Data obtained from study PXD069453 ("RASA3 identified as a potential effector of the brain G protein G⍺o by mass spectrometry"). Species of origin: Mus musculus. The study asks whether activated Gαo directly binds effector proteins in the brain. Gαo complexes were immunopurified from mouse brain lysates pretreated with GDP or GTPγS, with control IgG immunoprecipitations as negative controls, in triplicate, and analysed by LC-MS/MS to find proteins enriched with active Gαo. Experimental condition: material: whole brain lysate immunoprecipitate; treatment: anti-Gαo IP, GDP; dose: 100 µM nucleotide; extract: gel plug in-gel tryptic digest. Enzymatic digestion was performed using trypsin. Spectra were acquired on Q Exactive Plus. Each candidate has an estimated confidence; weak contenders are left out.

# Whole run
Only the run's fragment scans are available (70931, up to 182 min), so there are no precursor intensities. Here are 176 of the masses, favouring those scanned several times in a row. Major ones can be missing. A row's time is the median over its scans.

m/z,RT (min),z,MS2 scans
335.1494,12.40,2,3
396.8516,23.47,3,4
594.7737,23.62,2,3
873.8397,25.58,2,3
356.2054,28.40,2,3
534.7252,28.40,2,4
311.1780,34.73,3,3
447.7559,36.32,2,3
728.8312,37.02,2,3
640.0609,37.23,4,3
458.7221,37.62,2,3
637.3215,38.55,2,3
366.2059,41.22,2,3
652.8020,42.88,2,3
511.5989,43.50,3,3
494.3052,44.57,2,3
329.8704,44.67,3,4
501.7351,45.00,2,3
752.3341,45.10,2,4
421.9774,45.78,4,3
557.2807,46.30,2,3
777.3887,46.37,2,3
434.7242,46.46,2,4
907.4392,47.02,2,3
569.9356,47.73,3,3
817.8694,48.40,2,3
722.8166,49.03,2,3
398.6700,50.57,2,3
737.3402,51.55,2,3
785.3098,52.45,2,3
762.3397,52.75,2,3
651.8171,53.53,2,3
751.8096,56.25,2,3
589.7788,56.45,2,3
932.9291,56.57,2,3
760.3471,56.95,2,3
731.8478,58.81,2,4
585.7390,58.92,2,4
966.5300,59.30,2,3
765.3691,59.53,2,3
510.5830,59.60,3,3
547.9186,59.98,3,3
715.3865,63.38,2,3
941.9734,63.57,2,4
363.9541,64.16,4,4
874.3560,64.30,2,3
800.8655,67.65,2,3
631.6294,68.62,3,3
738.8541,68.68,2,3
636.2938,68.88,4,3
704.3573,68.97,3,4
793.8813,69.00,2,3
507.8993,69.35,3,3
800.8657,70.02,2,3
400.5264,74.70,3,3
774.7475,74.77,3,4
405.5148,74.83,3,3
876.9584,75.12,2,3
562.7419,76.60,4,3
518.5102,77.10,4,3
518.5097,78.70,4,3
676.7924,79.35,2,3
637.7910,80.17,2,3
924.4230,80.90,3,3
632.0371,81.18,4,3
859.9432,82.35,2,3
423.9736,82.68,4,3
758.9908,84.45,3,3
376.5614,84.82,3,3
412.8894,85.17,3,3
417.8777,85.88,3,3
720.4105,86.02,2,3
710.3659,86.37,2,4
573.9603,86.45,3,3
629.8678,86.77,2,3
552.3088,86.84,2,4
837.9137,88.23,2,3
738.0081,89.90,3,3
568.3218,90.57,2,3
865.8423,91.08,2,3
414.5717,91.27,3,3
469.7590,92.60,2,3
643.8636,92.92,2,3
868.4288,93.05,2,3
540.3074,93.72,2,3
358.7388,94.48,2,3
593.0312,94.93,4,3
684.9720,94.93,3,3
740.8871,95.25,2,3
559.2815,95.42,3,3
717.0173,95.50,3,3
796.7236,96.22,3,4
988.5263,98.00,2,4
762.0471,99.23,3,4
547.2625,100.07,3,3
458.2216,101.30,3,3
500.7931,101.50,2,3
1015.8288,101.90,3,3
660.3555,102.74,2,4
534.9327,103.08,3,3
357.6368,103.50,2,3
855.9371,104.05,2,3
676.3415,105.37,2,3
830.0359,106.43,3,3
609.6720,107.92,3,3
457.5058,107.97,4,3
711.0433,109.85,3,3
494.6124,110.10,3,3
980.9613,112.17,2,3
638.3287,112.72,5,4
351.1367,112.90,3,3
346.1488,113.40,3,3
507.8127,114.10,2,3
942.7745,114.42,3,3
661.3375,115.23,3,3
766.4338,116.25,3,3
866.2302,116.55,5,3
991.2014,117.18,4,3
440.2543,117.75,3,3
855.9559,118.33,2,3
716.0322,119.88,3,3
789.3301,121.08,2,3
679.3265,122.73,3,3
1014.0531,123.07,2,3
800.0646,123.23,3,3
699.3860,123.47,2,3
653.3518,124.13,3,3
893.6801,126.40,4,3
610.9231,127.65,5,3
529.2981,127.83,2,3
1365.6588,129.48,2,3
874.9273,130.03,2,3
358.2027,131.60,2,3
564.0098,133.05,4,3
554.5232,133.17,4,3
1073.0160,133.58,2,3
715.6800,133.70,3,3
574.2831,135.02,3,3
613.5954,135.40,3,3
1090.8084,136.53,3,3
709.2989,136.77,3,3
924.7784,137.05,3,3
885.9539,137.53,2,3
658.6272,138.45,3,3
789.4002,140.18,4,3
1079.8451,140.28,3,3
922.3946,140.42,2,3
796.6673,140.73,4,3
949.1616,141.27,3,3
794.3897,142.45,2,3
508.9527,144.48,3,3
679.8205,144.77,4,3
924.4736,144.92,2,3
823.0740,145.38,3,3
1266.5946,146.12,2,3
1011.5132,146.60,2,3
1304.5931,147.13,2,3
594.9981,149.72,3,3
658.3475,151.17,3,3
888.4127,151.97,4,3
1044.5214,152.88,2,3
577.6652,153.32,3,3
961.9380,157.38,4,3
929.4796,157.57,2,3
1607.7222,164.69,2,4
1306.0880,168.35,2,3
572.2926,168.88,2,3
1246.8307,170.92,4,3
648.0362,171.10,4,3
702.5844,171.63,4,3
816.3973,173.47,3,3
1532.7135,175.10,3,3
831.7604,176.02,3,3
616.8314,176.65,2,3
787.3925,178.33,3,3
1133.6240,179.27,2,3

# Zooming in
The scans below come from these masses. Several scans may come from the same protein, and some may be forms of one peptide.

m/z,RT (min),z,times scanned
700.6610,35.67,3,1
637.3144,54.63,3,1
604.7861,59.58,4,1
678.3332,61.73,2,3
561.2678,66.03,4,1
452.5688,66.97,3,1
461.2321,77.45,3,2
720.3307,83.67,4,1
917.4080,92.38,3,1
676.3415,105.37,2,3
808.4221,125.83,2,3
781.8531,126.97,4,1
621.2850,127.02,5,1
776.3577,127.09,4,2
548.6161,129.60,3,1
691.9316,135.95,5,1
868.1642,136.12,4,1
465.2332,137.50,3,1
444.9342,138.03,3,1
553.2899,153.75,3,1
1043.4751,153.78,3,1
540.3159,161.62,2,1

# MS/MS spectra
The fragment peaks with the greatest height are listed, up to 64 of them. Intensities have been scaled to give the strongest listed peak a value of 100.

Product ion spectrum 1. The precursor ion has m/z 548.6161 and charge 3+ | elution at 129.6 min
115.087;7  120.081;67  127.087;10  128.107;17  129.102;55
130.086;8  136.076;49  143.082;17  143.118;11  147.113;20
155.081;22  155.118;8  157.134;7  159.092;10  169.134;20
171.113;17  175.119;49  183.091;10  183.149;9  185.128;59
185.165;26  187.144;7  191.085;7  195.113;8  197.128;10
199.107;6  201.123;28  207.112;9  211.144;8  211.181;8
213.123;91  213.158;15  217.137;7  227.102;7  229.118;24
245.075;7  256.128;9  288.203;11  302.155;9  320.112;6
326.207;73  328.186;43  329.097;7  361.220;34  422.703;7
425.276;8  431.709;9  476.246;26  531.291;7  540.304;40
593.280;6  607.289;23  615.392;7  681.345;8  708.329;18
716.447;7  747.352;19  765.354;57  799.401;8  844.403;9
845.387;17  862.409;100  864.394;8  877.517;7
Identified fragments: 127.087 is PG-28 internal, 155.081 is PG internal, 175.119 is y1, 185.128 is a2, 185.165 is LV-28 internal, 195.113 is b2-18, 199.107 is EP-28 internal, 201.123 is DL-28 internal, 213.123 is b2, 213.158 is LV internal, 227.102 is EP internal, 229.118 is DL internal, 256.128 is PGT internal, 326.207 is b3, 328.186 is LVD internal, 361.220 is y3, 422.703 is y8-18(2+), 425.276 is b4, 431.709 is y8(2+), 476.246 is y4, 540.304 is b5, 607.289 is y5, 708.329 is y6, 747.352 is y7-18, 765.354 is y7, 844.403 is y8-18, 845.387 is y8-17, 862.409 is y8
Candidates:
- [Formyl]-AILVDLEPGTMDSVR, fairly confident
From: Tubulin beta-2A chain (Tubb2a, Q7TMM9) (or a close relative)

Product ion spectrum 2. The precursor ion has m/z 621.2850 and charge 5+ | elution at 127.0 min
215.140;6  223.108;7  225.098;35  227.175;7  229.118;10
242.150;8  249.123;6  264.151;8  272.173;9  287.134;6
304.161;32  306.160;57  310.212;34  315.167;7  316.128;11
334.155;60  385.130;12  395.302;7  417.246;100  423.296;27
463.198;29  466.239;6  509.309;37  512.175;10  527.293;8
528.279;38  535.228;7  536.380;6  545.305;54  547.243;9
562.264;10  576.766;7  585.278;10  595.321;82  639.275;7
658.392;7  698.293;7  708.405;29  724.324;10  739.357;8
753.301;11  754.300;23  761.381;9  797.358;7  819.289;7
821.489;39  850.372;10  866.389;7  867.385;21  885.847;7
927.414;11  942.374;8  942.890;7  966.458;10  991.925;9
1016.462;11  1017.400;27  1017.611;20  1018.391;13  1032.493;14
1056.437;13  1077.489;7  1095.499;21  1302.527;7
Identified fragments: 264.151 is y4-18(2+), 287.134 is y2-17, 304.161 is y2, 306.160 is a2, 334.155 is b2, 417.246 is y3, 463.198 is b3, 527.293 is y4-18, 528.279 is y4-17, 545.305 is y4, 562.264 is b4, 576.766 is y10-17(2+), 585.278 is y10(2+), 658.392 is y5, 1032.493 is y9
Candidates:
- FWEVISDEHGIDPTGSYHGDSDLQLER, fairly confident
From: Tubulin beta-2A chain (Tubb2a, Q7TMM9) (or a close relative)

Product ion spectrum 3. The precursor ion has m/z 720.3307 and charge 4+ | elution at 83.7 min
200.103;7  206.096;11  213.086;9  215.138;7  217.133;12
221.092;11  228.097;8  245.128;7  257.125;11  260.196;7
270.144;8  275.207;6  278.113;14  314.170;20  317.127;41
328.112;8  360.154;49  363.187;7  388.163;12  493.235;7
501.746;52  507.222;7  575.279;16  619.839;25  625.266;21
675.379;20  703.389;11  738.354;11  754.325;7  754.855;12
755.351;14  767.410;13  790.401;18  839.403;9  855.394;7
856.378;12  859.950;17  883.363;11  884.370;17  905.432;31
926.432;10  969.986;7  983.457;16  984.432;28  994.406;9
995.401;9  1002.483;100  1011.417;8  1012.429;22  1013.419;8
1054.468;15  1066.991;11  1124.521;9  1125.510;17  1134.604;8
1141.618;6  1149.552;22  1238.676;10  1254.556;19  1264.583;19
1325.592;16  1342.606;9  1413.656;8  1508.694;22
Identified fragments: 200.103 is QA internal, 213.086 is PD internal, 215.138 is TI internal, 217.133 is PF-28 internal, 245.128 is PF internal, 257.125 is GQA internal, 275.207 is y2, 317.127 is b3, 328.112 is PDD internal, 360.154 is PFD internal, 388.163 is b4, 493.235 is y9-17(2+), 501.746 is y9(2+), 507.222 is PFDF internal, 575.279 is y10(2+), 675.379 is y6, 754.855 is y13(2+), 755.351 is y13(2+) isotope, 790.401 is y7, 856.378 is b17-18(2+), 905.432 is y8, 1002.483 is y9, 1066.991 is y19(2+), 1149.552 is y10, 1264.583 is y11, 1508.694 is y13
Candidates:
- MGQAGSTISNSHAQPFDFPDDSQNAKK, fairly confident
From: Gap junction alpha-1 protein (Gja1, P23242)

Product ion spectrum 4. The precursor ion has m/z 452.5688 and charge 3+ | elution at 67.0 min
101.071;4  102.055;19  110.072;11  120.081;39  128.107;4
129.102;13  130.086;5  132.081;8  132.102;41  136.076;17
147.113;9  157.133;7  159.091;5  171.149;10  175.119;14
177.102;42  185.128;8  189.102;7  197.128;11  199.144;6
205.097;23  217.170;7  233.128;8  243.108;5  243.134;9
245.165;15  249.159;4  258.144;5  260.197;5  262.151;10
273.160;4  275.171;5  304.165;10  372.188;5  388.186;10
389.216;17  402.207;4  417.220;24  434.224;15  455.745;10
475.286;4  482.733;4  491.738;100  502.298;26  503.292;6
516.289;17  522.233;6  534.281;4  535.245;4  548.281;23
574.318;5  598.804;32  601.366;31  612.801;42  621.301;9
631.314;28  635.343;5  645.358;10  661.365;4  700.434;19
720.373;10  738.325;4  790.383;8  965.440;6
Identified fragments: 102.055 is imm(E), 132.102 is y1, 243.134 is y2-18, 402.207 is b4, 434.224 is b8(2+), 482.733 is b9-18(2+), 491.738 is b9(2+), 548.281 is b10(2+), 612.801 is b11(2+), 965.440 is b9-17
Candidates:
- ASSRPRPDDLEI, fairly confident
From: Gap junction alpha-1 protein (Gja1, P23242)

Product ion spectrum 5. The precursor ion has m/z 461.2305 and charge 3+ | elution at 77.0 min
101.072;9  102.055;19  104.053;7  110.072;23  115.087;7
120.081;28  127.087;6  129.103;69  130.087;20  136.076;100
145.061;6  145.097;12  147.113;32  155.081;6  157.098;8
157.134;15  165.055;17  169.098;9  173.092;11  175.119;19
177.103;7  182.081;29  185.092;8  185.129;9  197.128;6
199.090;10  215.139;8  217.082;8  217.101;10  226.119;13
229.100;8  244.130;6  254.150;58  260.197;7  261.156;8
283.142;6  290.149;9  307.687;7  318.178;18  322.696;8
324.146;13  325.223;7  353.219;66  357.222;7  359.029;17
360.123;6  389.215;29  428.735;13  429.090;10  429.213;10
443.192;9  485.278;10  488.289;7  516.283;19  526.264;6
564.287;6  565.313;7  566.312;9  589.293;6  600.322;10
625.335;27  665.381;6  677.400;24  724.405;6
Identified fragments: 102.055 is imm(E), 129.103 is y1-18, 130.087 is y1-17, 136.076 is imm(Y), 147.113 is y1, 244.130 is y2-17, 254.150 is b2, 261.156 is y2, 318.178 is y3, 325.223 is a3, 353.219 is b3, 389.215 is y4, 488.289 is a4, 516.283 is b4, 589.293 is y6
Candidates:
- [Delta:H(2)C(2)]-INVYYNEAAGNK, fairly confident
From: Tubulin beta-2A chain (Tubb2a, Q7TMM9)

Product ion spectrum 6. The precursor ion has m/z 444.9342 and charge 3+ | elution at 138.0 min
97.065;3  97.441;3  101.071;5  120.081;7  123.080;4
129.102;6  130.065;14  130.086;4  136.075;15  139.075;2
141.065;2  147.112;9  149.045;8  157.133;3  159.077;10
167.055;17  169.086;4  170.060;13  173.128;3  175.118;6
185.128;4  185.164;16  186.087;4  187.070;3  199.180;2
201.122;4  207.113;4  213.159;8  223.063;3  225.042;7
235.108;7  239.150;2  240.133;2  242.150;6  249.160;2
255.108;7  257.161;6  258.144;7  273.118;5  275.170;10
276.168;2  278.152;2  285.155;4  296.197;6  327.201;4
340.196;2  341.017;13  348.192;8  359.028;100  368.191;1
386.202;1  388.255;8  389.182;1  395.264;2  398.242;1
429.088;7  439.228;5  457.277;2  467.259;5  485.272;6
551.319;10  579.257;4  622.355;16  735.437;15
Identified fragments: 101.071 is imm(Q), 129.102 is y1-18, 130.086 is y1-17, 136.075 is imm(Y), 147.112 is y1, 185.164 is a2, 213.159 is b2, 255.108 is GQS-18 internal, 257.161 is y2-18, 258.144 is y2-17, 273.118 is GQS internal, 275.170 is y2, 285.155 is VGQ internal, 348.192 is IAY internal, 386.202 is GQSI internal, 388.255 is y3, 398.242 is b4, 457.277 is a5, 467.259 is b5-18, 485.272 is b5, 551.319 is y4, 622.355 is y5, 735.437 is y6
Candidates:
- LVGQSIIAYLQK, confident
From: Coatomer subunit alpha (Copa, Q8CIE6)

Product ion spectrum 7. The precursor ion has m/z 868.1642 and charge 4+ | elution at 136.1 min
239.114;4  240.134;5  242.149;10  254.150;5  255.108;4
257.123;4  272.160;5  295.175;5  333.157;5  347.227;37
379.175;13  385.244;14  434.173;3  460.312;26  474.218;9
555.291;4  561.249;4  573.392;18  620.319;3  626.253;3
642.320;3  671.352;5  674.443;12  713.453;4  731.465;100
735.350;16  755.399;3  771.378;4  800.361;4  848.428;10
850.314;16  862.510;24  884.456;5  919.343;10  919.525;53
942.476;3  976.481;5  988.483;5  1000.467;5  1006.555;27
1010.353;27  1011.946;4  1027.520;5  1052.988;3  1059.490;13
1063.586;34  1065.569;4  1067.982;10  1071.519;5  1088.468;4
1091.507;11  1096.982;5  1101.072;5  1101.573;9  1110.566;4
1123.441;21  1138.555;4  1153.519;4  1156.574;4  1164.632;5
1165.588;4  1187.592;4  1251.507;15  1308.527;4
Identified fragments: no ion series assigned
Candidates: unassigned

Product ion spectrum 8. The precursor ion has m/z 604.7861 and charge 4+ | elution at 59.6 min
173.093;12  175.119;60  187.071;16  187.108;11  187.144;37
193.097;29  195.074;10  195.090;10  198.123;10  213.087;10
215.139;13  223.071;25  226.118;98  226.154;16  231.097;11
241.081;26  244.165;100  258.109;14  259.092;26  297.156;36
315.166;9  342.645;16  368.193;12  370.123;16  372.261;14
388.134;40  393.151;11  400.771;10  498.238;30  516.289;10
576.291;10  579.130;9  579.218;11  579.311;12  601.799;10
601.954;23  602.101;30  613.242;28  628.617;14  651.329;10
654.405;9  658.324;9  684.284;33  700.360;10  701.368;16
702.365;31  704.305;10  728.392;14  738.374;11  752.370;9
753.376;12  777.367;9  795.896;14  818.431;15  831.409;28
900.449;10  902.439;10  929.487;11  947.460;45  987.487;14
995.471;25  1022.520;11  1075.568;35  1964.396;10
Identified fragments: 226.154 is y2-18, 231.097 is a2, 241.081 is b2-18, 244.165 is y2, 258.109 is AAD internal, 259.092 is b2, 297.156 is PQA internal, 368.193 is PQAA internal, 370.123 is b3-18, 372.261 is y3, 388.134 is b3, 579.311 is y10-17(2+), 613.242 is b5, 684.284 is b6, 738.374 is y13(2+), 795.896 is y14(2+), 818.431 is y7, 831.409 is y15(2+), 902.439 is y17(2+), 947.460 is y8, 1075.568 is y9
Candidates:
- [Acetyl]-ESEPQAAADATEVKESTEEKPK, fairly confident
From: Brain acid soluble protein 1 (Basp1, Q91XV3)

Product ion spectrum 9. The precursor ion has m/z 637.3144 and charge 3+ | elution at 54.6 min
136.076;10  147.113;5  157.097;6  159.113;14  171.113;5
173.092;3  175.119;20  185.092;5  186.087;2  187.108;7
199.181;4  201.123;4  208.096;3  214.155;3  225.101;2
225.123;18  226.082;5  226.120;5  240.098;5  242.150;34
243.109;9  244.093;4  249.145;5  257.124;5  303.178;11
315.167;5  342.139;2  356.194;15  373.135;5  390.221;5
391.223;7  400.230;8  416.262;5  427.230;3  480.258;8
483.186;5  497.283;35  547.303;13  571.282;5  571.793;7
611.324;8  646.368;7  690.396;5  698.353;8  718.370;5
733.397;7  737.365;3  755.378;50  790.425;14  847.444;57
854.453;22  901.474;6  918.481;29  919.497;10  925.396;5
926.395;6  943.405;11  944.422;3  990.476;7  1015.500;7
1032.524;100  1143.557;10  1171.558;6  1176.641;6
Identified fragments: 159.113 is a2, 175.119 is y1, 187.108 is b2, 249.145 is y4(2+), 303.178 is y2, 315.167 is b3, 356.194 is VQQ internal, 373.135 is DQE internal, 400.230 is y3, 480.258 is y4-17, 497.283 is y4, 571.282 is b5, 611.324 is y5, 698.353 is y6, 737.365 is y7-18, 755.378 is y7, 854.453 is y8, 925.396 is b8-18, 926.395 is b8-17, 943.405 is b8
Candidates:
- SVQQQDQELVGSNPPQR, confident
From: A-type potassium channel modulatory protein DPP6 (Dpp6, Q80VM5)

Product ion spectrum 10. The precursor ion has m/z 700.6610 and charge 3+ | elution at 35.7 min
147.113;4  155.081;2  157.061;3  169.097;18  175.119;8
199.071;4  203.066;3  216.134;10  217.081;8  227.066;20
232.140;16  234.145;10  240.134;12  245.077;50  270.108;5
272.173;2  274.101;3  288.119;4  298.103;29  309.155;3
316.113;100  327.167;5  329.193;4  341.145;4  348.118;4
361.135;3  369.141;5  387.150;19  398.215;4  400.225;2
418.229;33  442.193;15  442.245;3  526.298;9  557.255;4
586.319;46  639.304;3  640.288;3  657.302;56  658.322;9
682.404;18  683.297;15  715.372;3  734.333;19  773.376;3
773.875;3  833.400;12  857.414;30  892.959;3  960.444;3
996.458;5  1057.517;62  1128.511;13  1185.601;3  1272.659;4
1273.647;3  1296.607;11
Identified fragments: 147.113 is y1, 169.097 is AP internal, 203.066 is SD internal, 216.134 is y2-18, 217.081 is a2, 227.066 is b2-18, 234.145 is y2, 240.134 is AAP internal, 245.077 is b2, 274.101 is ASD internal, 288.119 is a3, 298.103 is b3-18, 316.113 is b3, 327.167 is PAAS internal, 361.135 is ASDS internal, 369.141 is b4-18, 387.150 is b4, 418.229 is y4, 442.193 is PAASD internal, 586.319 is y6, 773.376 is y16(2+), 773.875 is y16(2+) isotope, 857.414 is y18(2+), 1057.517 is y11, 1185.601 is y12
Candidates:
- [Acetyl]-SDAAPAASDSKPSSAEPAPSSK, fairly confident
From: Brain acid soluble protein 1 (Basp1, Q91XV3)

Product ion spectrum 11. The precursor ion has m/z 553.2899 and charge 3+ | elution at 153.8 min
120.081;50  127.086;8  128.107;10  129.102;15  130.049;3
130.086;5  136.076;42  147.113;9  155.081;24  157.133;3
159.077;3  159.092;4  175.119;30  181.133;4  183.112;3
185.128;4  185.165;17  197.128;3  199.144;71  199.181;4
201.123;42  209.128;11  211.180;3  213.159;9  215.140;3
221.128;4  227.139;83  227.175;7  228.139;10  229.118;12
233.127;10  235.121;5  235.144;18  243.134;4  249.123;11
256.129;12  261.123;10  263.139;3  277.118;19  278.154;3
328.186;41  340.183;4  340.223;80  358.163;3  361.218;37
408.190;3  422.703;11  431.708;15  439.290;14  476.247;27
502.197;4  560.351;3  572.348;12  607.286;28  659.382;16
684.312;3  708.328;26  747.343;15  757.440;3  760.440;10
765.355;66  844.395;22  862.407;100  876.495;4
Against scan 1, the neutral mass is about 14.02 Da heavier. Recurring here: that scan's y1, y3, y4, y5, y6, y7, y8 and y8(2+). Shifted by that mass: scan 1's b2 to 227.139, b3 to 340.223, b4 to 439.290.
Identified fragments: 127.086 is PG-28 internal, 155.081 is PG internal, 159.077 is GT internal, 175.119 is y1, 185.165 is LV-28 internal, 199.144 is a2, 199.181 is IL-28 internal, 201.123 is DL-28 internal, 209.128 is b2-18, 213.159 is LV internal, 215.140 is LE-28 internal, 227.139 is b2, 227.175 is IL internal, 229.118 is DL internal, 243.134 is LE internal, 256.129 is PGT internal, 328.186 is LVD internal, 340.223 is b3, 358.163 is DLE internal, 361.218 is y3, 422.703 is y8-18(2+), 431.708 is y8(2+), 439.290 is b4, 476.247 is y4, 502.197 is PGTMD internal, 607.286 is y5, 708.328 is y6, 747.343 is y7-18, 765.355 is y7, 844.395 is y8-18, 862.407 is y8
Candidates:
- [Acetyl]-AILVDLEPGTMDSVR, fairly confident
From: Tubulin beta-2A chain (Tubb2a, Q7TMM9) (or a close relative)

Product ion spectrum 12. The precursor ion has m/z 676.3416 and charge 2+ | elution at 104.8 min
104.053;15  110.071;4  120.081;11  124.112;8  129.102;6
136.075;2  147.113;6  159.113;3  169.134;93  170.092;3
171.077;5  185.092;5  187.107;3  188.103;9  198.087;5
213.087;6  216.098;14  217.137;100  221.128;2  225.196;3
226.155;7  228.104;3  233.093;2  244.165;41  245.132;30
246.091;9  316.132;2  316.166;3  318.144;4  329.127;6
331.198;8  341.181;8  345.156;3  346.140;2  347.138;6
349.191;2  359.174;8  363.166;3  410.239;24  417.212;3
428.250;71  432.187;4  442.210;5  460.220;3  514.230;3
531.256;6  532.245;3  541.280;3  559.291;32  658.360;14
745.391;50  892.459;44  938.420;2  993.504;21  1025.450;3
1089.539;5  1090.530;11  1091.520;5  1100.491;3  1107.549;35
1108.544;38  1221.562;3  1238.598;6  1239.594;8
Identified fragments: 104.053 is imm(M), 120.081 is imm(F), 129.102 is y1-18, 147.113 is y1, 159.113 is SV-28 internal, 185.092 is PS internal, 187.107 is SV internal, 188.103 is NT-28 internal, 198.087 is NT-18 internal, 216.098 is NT internal, 217.137 is a2, 226.155 is y2-18, 244.165 is y2, 245.132 is b2, 246.091 is MN internal, 316.132 is MPS internal, 329.127 is MNT-18 internal, 331.198 is y3, 345.156 is NTF-18 internal, 347.138 is MNT internal, 359.174 is b3, 363.166 is NTF internal, 410.239 is y4-18, 428.250 is y4, 442.210 is b4-18, 460.220 is b4, 541.280 is y5-18, 559.291 is y5, 658.360 is y6, 745.391 is y7, 892.459 is y8, 993.504 is y9, 1089.539 is y10-18, 1090.530 is y10-17, 1107.549 is y10, 1108.544 is y10 isotope, 1221.562 is y11-17, 1238.598 is y11, 1239.594 is y11 isotope
Candidates:
- IMNTFSVMPSPK, confident
From: Tubulin beta-2A chain (Tubb2a, Q7TMM9) (or a close relative)

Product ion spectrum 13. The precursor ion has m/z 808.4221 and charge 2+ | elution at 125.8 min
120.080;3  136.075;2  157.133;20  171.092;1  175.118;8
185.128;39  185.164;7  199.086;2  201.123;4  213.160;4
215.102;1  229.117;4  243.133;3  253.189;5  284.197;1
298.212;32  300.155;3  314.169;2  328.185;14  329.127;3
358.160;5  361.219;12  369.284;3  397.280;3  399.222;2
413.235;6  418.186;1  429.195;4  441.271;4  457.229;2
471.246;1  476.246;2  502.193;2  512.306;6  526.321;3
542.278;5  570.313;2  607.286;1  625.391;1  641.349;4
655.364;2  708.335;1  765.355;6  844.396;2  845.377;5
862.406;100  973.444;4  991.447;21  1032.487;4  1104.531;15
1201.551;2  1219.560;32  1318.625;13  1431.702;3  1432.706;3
Relative to scan 1, the neutral mass is about 28.00 Da lighter. Recurring here: that scan's y1, y3, y4, y5, y6, y7 and y8. Shifted by that mass: scan 1's b2 to 185.128, b3 to 298.212, b4 to 397.280, b5 to 512.306.
Identified fragments: 157.133 is a2, 175.118 is y1, 185.128 is b2, 185.164 is LV-28 internal, 201.123 is DL-28 internal, 213.160 is LV internal, 215.102 is VD internal, 229.117 is DL internal, 243.133 is LE internal, 298.212 is b3, 328.185 is LVD internal, 358.160 is DLE internal, 361.219 is y3, 369.284 is a4, 397.280 is b4, 441.271 is ILVD internal, 457.229 is VDLE internal, 476.246 is y4, 502.193 is PGTMD internal, 512.306 is b5, 607.286 is y5, 625.391 is b6, 708.335 is y6, 765.355 is y7, 844.396 is y8-18, 845.377 is y8-17, 862.406 is y8, 973.444 is y9-18, 991.447 is y9, 1104.531 is y10, 1201.551 is y11-18, 1219.560 is y11, 1318.625 is y12, 1431.702 is y13, 1432.706 is y13 isotope
Candidates:
- AILVDLEPGTMDSVR, confident
From: Tubulin beta-2A chain (Tubb2a, Q7TMM9) (or a close relative)

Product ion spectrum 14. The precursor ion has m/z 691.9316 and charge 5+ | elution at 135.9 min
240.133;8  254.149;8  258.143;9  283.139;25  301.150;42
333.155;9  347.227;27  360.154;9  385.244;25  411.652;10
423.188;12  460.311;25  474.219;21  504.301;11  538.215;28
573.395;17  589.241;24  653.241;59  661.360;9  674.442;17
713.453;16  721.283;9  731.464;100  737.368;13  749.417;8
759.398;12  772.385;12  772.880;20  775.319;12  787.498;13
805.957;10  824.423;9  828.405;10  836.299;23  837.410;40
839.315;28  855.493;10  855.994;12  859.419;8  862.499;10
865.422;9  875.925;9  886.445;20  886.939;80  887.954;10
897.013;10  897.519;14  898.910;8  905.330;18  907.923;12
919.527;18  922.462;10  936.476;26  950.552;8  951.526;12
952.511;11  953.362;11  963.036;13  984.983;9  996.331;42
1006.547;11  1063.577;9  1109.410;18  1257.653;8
Identified fragments: 240.133 is b2-18, 258.143 is b2, 333.155 is QGF internal, 347.227 is y3, 385.244 is GTLL internal, 460.311 is y4, 474.219 is b4, 573.395 is y5, 674.442 is y6, 713.453 is y7-18, 721.283 is b6, 731.464 is y7, 759.398 is y17-18(2+), 836.299 is b7, 862.499 is y8, 919.527 is y9, 996.331 is b8, 1006.547 is y10, 1063.577 is y11, 1109.410 is b9
Candidates:
- KESESC[Carbamidomethyl]DC[Carbamidomethyl]LQGFQLTHSLGGGTGSGMGTLLISK, fairly confident
From: Tubulin beta-2A chain (Tubb2a, Q7TMM9) (or a close relative)

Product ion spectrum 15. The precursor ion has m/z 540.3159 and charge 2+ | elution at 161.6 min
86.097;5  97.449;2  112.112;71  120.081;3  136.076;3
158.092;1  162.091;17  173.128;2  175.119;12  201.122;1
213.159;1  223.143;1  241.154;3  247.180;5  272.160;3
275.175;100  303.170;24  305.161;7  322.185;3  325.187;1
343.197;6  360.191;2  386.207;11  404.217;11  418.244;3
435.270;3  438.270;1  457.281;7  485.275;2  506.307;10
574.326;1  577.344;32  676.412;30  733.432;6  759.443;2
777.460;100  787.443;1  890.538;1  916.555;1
Identified fragments: 86.097 is imm(L/I), 120.081 is imm(F), 136.076 is imm(Y), 158.092 is y1-17, 162.091 is a1, 173.128 is TV-28 internal, 175.119 is y1, 201.122 is TV internal, 272.160 is TVA internal, 275.175 is a2, 303.170 is b2, 305.161 is y2-17, 322.185 is y2, 343.197 is TVAA internal, 386.207 is b3-18, 404.217 is b3, 418.244 is y3-17, 435.270 is y3, 485.275 is b4-18, 506.307 is y4, 574.326 is b5, 577.344 is y5, 676.412 is y6, 759.443 is y7-18, 777.460 is y7, 890.538 is y8
Candidates:
- [Delta:H(2)C(2)]-YLTVAAIFR, leaning
From: Tubulin beta-2A chain (Tubb2a, Q7TMM9) (or a close relative), if the peptide is right

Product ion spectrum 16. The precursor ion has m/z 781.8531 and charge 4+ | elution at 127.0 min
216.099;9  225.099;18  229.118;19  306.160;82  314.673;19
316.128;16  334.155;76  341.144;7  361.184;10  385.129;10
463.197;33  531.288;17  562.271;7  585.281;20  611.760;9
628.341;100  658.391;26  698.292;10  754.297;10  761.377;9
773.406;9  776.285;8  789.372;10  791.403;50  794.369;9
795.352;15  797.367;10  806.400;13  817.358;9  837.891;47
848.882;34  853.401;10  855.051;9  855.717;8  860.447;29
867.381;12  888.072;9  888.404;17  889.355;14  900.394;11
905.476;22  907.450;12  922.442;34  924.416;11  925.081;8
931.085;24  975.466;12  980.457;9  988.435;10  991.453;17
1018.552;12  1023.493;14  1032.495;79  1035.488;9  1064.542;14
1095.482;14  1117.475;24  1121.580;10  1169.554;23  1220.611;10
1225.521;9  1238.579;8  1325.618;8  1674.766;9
Relative to scan 2, this peptide measures about 21.99 Da heavier. The peaks in common include scan 2's b2, b3, b4, y5, y9 and y10(2+).
Identified fragments: 229.118 is EV internal, 306.160 is a2, 316.128 is WE internal, 334.155 is b2, 463.197 is b3, 562.271 is b4, 585.281 is y10(2+), 611.760 is b10(2+), 658.391 is y5, 773.406 is y6, 789.372 is y14(2+), 817.358 is y22(3+), 837.891 is y15(2+), 855.051 is y23(3+), 860.447 is y7, 888.072 is y24(3+), 888.404 is y24(3+) isotope, 931.085 is y25(3+), 975.466 is y8, 980.457 is y18(2+), 1032.495 is y9, 1169.554 is y10, 1225.521 is y22(2+), 1674.766 is y15
Candidates:
- FWEVISDEHGIDPTGSYHGDSDLQLER plus a sodium ion in place of a proton (+21.982 Da), site not determined, fairly confident
From: Tubulin beta-2A chain (Tubb2a, Q7TMM9) (or a close relative)

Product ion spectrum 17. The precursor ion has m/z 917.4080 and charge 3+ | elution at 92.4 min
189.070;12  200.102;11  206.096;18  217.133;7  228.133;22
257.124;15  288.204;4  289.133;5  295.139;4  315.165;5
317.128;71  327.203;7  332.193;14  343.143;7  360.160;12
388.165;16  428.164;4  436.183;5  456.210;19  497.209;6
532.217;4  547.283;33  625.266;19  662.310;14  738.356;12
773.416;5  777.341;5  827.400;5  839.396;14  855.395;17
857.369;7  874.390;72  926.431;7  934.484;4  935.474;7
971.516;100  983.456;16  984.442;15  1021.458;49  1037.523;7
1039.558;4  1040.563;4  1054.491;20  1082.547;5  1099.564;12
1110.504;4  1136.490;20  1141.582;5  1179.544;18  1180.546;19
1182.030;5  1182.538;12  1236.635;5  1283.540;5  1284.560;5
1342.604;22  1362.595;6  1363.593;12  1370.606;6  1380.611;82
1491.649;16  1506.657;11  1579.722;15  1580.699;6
Relative to scan 3, this peptide measures about 128.09 Da lighter. The peaks in common include scan 3's b3 and b4. Moved by the same mass: scan 3's y6 to 547.283 (y5 here), y7 to 662.310 (y6 here), y8 to 777.341 (y7 here), y9 to 874.390 (y8 here), y10 to 1021.458 (y9 here).
Identified fragments: 189.070 is b2, 200.102 is QA internal, 257.124 is GQA internal, 289.133 is a3, 315.165 is y3-17, 317.128 is b3, 332.193 is y3, 388.165 is b4, 428.164 is b5-17, 532.217 is b6, 547.283 is y5, 662.310 is y6, 777.341 is y7, 857.369 is y8-17, 874.390 is y8, 1021.458 is y9, 1136.490 is y10, 1182.030 is y22(2+), 1182.538 is y22(2+) isotope, 1362.595 is y12-18, 1370.606 is b14, 1380.611 is y12, 1491.649 is y13-17
Candidates:
- MGQAGSTISNSHAQPFDFPDDSQNAK, confident
From: Gap junction alpha-1 protein (Gja1, P23242)

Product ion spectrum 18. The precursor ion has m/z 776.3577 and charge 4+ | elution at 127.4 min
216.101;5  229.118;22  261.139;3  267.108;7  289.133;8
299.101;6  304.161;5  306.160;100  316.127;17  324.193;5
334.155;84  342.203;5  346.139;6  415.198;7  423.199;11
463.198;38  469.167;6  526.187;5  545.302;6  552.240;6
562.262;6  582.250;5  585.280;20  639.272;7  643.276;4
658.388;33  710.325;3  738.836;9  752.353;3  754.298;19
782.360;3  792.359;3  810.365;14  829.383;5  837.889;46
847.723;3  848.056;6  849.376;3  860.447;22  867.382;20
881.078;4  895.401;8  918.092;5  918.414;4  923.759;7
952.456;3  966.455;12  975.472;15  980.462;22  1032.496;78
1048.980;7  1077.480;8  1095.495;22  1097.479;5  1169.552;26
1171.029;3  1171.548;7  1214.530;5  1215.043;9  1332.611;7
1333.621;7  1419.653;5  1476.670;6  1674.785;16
The same neutral mass as scan 2, at another charge and at about the same time. The peaks in common include scan 2's b2, b3, b4, y2, y4, y5, y9 and y10(2+).
Identified fragments: 229.118 is EV internal, 267.108 is EH internal, 304.161 is y2, 306.160 is a2, 316.127 is WE internal, 324.193 is EVI-18 internal, 334.155 is b2, 342.203 is EVI internal, 415.198 is WEV internal, 423.199 is HGID internal, 463.198 is b3, 469.167 is SDEH internal, 545.302 is y4, 562.262 is b4, 585.280 is y10(2+), 658.388 is y5, 710.325 is y12(2+), 738.836 is y13(2+), 829.383 is y15-17(2+), 837.889 is y15(2+), 847.723 is y23(3+), 848.056 is y23(3+) isotope, 860.447 is y7, 895.401 is y16(2+), 923.759 is y25(3+), 975.472 is y8, 980.462 is y18(2+), 1032.496 is y9, 1048.980 is y19(2+), 1169.552 is y10, 1171.029 is y21(2+), 1214.530 is y22(2+), 1332.611 is y11, 1333.621 is y11 isotope, 1419.653 is y12, 1476.670 is y13, 1674.785 is y15
Candidates:
- FWEVISDEHGIDPTGSYHGDSDLQLER, confident
From: Tubulin beta-2A chain (Tubb2a, Q7TMM9) (or a close relative)

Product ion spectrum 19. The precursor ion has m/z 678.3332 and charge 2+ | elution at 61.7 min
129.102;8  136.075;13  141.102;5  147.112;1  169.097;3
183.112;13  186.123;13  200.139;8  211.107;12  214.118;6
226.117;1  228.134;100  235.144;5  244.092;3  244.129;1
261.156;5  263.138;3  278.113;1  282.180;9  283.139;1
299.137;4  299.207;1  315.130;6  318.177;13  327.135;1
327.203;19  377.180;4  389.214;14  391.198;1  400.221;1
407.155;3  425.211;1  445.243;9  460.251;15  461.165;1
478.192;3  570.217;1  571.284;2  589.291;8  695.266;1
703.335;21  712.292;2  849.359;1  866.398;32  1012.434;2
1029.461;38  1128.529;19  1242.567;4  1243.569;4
Against scan 5, this peptide measures about 26.02 Da lighter. Recurring here: that scan's y1, y2, y3, y4 and y6. Moved by the same mass: that scan's b2 to 228.134, b3 to 327.203.
Identified fragments: 129.102 is y1-18, 136.075 is imm(Y), 147.112 is y1, 186.123 is NV-28 internal, 200.139 is a2, 211.107 is b2-17, 214.118 is NV internal, 228.134 is b2, 235.144 is VY-28 internal, 244.092 is NE internal, 244.129 is y2-17, 261.156 is y2, 263.138 is VY internal, 278.113 is YN internal, 299.137 is YY-28 internal, 299.207 is a3, 315.130 is NEA internal, 318.177 is y3, 327.135 is YY internal, 327.203 is b3, 377.180 is NVY internal, 389.214 is y4, 407.155 is YNE internal, 460.251 is y5, 478.192 is YNEA internal, 570.217 is YYNE internal, 571.284 is y6-18, 589.291 is y6, 703.335 is y7, 866.398 is y8, 1012.434 is y9-17, 1029.461 is y9, 1128.529 is y10, 1242.567 is y11, 1243.569 is y11 isotope
Candidates:
- INVYYNEAAGNK, confident
From: Tubulin beta-2A chain (Tubb2a, Q7TMM9)

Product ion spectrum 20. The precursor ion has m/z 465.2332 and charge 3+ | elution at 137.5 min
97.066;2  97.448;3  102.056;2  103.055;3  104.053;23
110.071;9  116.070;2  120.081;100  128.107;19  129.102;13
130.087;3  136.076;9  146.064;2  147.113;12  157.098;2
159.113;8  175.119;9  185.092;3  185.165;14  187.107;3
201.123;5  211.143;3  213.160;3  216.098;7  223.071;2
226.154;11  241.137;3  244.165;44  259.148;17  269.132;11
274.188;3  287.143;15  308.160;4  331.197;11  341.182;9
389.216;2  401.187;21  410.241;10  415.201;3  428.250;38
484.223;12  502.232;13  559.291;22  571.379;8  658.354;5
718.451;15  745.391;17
Compared with scan 12, the neutral mass is about 42.01 Da heavier. Recurring here: scan 12's y1, y2, y3, y4, y5, y6 and y7. Moved by the same mass: that scan's b2 to 287.143, b3 to 401.187, b4 to 502.232.
Identified fragments: 104.053 is imm(M), 120.081 is imm(F), 128.107 is a1, 129.102 is y1-18, 130.087 is y1-17, 147.113 is y1, 157.098 is y3-18(2+), 159.113 is SV-28 internal, 185.092 is PS internal, 187.107 is SV internal, 216.098 is NT internal, 226.154 is y2-18, 244.165 is y2, 259.148 is a2, 269.132 is b2-18, 287.143 is b2, 331.197 is y3, 401.187 is b3, 410.241 is y4-18, 415.201 is SVMP internal, 428.250 is y4, 484.223 is b4-18, 502.232 is b4, 559.291 is y5, 658.354 is y6, 745.391 is y7
Candidates:
- [Acetyl]-IMNTFSVMPSPK, fairly confident
From: Tubulin beta-2A chain (Tubb2a, Q7TMM9) (or a close relative)

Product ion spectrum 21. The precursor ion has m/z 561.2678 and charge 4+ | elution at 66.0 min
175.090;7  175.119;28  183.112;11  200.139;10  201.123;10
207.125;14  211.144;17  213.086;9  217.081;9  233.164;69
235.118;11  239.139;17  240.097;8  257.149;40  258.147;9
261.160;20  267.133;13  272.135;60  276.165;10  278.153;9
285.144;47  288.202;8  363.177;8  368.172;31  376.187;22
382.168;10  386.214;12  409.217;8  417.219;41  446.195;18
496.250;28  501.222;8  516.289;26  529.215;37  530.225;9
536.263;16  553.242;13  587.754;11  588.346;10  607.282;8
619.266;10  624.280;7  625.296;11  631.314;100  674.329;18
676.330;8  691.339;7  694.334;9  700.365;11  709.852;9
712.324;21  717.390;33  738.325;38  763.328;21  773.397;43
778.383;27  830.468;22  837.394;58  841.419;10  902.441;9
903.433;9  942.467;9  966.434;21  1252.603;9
Identified fragments: 258.147 is y2-18, 272.135 is b2, 363.177 is PHQ internal, 382.168 is b6(2+), 446.195 is b7(2+), 501.222 is a4, 529.215 is b4, 553.242 is b9(2+), 625.296 is y15(3+), 676.330 is y11(2+), 700.365 is y6-17, 717.390 is y6, 763.328 is b6, 830.468 is y7, 1252.603 is y10
Candidates:
- RDPC[Carbamidomethyl]PHQVDC[Carbamidomethyl]FLSRPTEK, confident
From: Gap junction alpha-1 protein (Gja1, P23242)

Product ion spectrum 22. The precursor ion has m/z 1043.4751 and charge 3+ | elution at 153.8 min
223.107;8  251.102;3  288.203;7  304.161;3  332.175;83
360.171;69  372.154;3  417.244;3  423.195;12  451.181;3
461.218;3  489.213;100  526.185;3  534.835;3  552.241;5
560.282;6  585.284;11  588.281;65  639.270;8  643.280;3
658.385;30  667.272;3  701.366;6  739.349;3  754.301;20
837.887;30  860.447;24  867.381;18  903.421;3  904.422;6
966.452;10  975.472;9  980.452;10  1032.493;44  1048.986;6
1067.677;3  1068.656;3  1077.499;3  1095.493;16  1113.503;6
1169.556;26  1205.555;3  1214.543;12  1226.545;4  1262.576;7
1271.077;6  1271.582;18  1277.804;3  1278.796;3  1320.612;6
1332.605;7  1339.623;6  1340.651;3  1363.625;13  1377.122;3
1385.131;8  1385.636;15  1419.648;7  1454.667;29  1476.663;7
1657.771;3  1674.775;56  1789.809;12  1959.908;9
Against scan 18, the neutral mass is about 26.00 Da heavier. Recurring here: scan 18's y10, y10(2+), y11, y12, y13, y15, y15(2+) and y22(2+).
Identified fragments: 223.107 is SY-28 internal, 251.102 is SY internal, 304.161 is y2, 332.175 is a2, 360.171 is b2, 417.244 is y3, 423.195 is HGID internal, 461.218 is a3, 489.213 is b3, 560.282 is a4, 585.284 is y10(2+), 588.281 is b4, 643.280 is PTGSYH internal, 658.385 is y5, 701.366 is b5, 837.887 is y15(2+), 860.447 is y7, 903.421 is b7, 975.472 is y8, 980.452 is b17(2+), 1032.493 is y9, 1113.503 is y20(2+), 1169.556 is y10, 1214.543 is y22(2+), 1226.545 is b10, 1262.576 is y23-17(2+), 1271.077 is y23(2+), 1320.612 is y24(2+), 1332.605 is y11, 1339.623 is b11, 1385.131 is y25(2+), 1385.636 is y25(2+) isotope, 1419.648 is y12, 1454.667 is b12, 1476.663 is y13, 1674.775 is y15, 1789.809 is y16
Candidates:
- [Delta:H(2)C(2)]-FWEVISDEHGIDPTGSYHGDSDLQLER, fairly confident
From: Tubulin beta-2A chain (Tubb2a, Q7TMM9) (or a close relative)

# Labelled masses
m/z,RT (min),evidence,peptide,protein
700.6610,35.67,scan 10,[Acetyl]-SDAAPAASDSKPSSAEPAPSSK,Basp1
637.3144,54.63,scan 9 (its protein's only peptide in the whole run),SVQQQDQELVGSNPPQR,Dpp6 (rests on one peptide)
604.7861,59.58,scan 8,[Acetyl]-ESEPQAAADATEVKESTEEKPK,Basp1
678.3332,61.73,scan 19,INVYYNEAAGNK,Tubb2a
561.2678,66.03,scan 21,RDPC[Carbamidomethyl]PHQVDC[Carbamidomethyl]FLSRPTEK,Gja1
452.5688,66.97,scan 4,ASSRPRPDDLEI,Gja1
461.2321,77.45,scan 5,[Delta:H(2)C(2)]-INVYYNEAAGNK,Tubb2a
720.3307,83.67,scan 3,MGQAGSTISNSHAQPFDFPDDSQNAKK,Gja1
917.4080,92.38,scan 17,MGQAGSTISNSHAQPFDFPDDSQNAK,Gja1
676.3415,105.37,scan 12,IMNTFSVMPSPK,Tubb2a (or a close relative)
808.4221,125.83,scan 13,AILVDLEPGTMDSVR,Tubb2a (or a close relative)
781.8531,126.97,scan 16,FWEVISDEHGIDPTGSYHGDSDLQLER with a sodium ion in place of a proton (+21.982 Da) (unlocalised),Tubb2a (or a close relative)
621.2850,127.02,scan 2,FWEVISDEHGIDPTGSYHGDSDLQLER,Tubb2a (or a close relative)
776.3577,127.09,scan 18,FWEVISDEHGIDPTGSYHGDSDLQLER,Tubb2a (or a close relative)
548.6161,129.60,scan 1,[Formyl]-AILVDLEPGTMDSVR,Tubb2a (or a close relative)
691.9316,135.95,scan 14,KESESC[Carbamidomethyl]DC[Carbamidomethyl]LQGFQLTHSLGGGTGSGMGTLLISK,Tubb2a (or a close relative)
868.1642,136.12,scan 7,unlabelled,-
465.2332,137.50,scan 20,[Acetyl]-IMNTFSVMPSPK,Tubb2a (or a close relative)
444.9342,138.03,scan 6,LVGQSIIAYLQK,Copa
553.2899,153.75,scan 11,[Acetyl]-AILVDLEPGTMDSVR,Tubb2a (or a close relative)
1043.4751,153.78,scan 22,[Delta:H(2)C(2)]-FWEVISDEHGIDPTGSYHGDSDLQLER,Tubb2a (or a close relative)
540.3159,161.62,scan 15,[Delta:H(2)C(2)]-YLTVAAIFR (uncertain),"Tubb2a (or a close relative), if the peptide is right"

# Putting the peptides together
- Scans 1, 2, 5, 11, 12, 13, 14, 16, 18, 19, 20 and 22: 5 peptides of Tubulin beta-2A chain (Tubb2a, Q7TMM9). These scans cover residues 20-58, 63-77, 122-154 and 163-174 of its 445 residues. 4 of the peptides could also come from a close relative. Scan 15 may belong here too.
- Scans 3, 4, 17 and 21: 4 peptides of Gap junction alpha-1 protein (Gja1, P23242). These scans cover residues 189-206, 320-346 and 371-382 of its 382 residues.
- Scans 8 and 10: 2 peptides of Brain acid soluble protein 1 (Basp1, Q91XV3). These scans cover residues 39-60 and 160-181 of its 226 residues.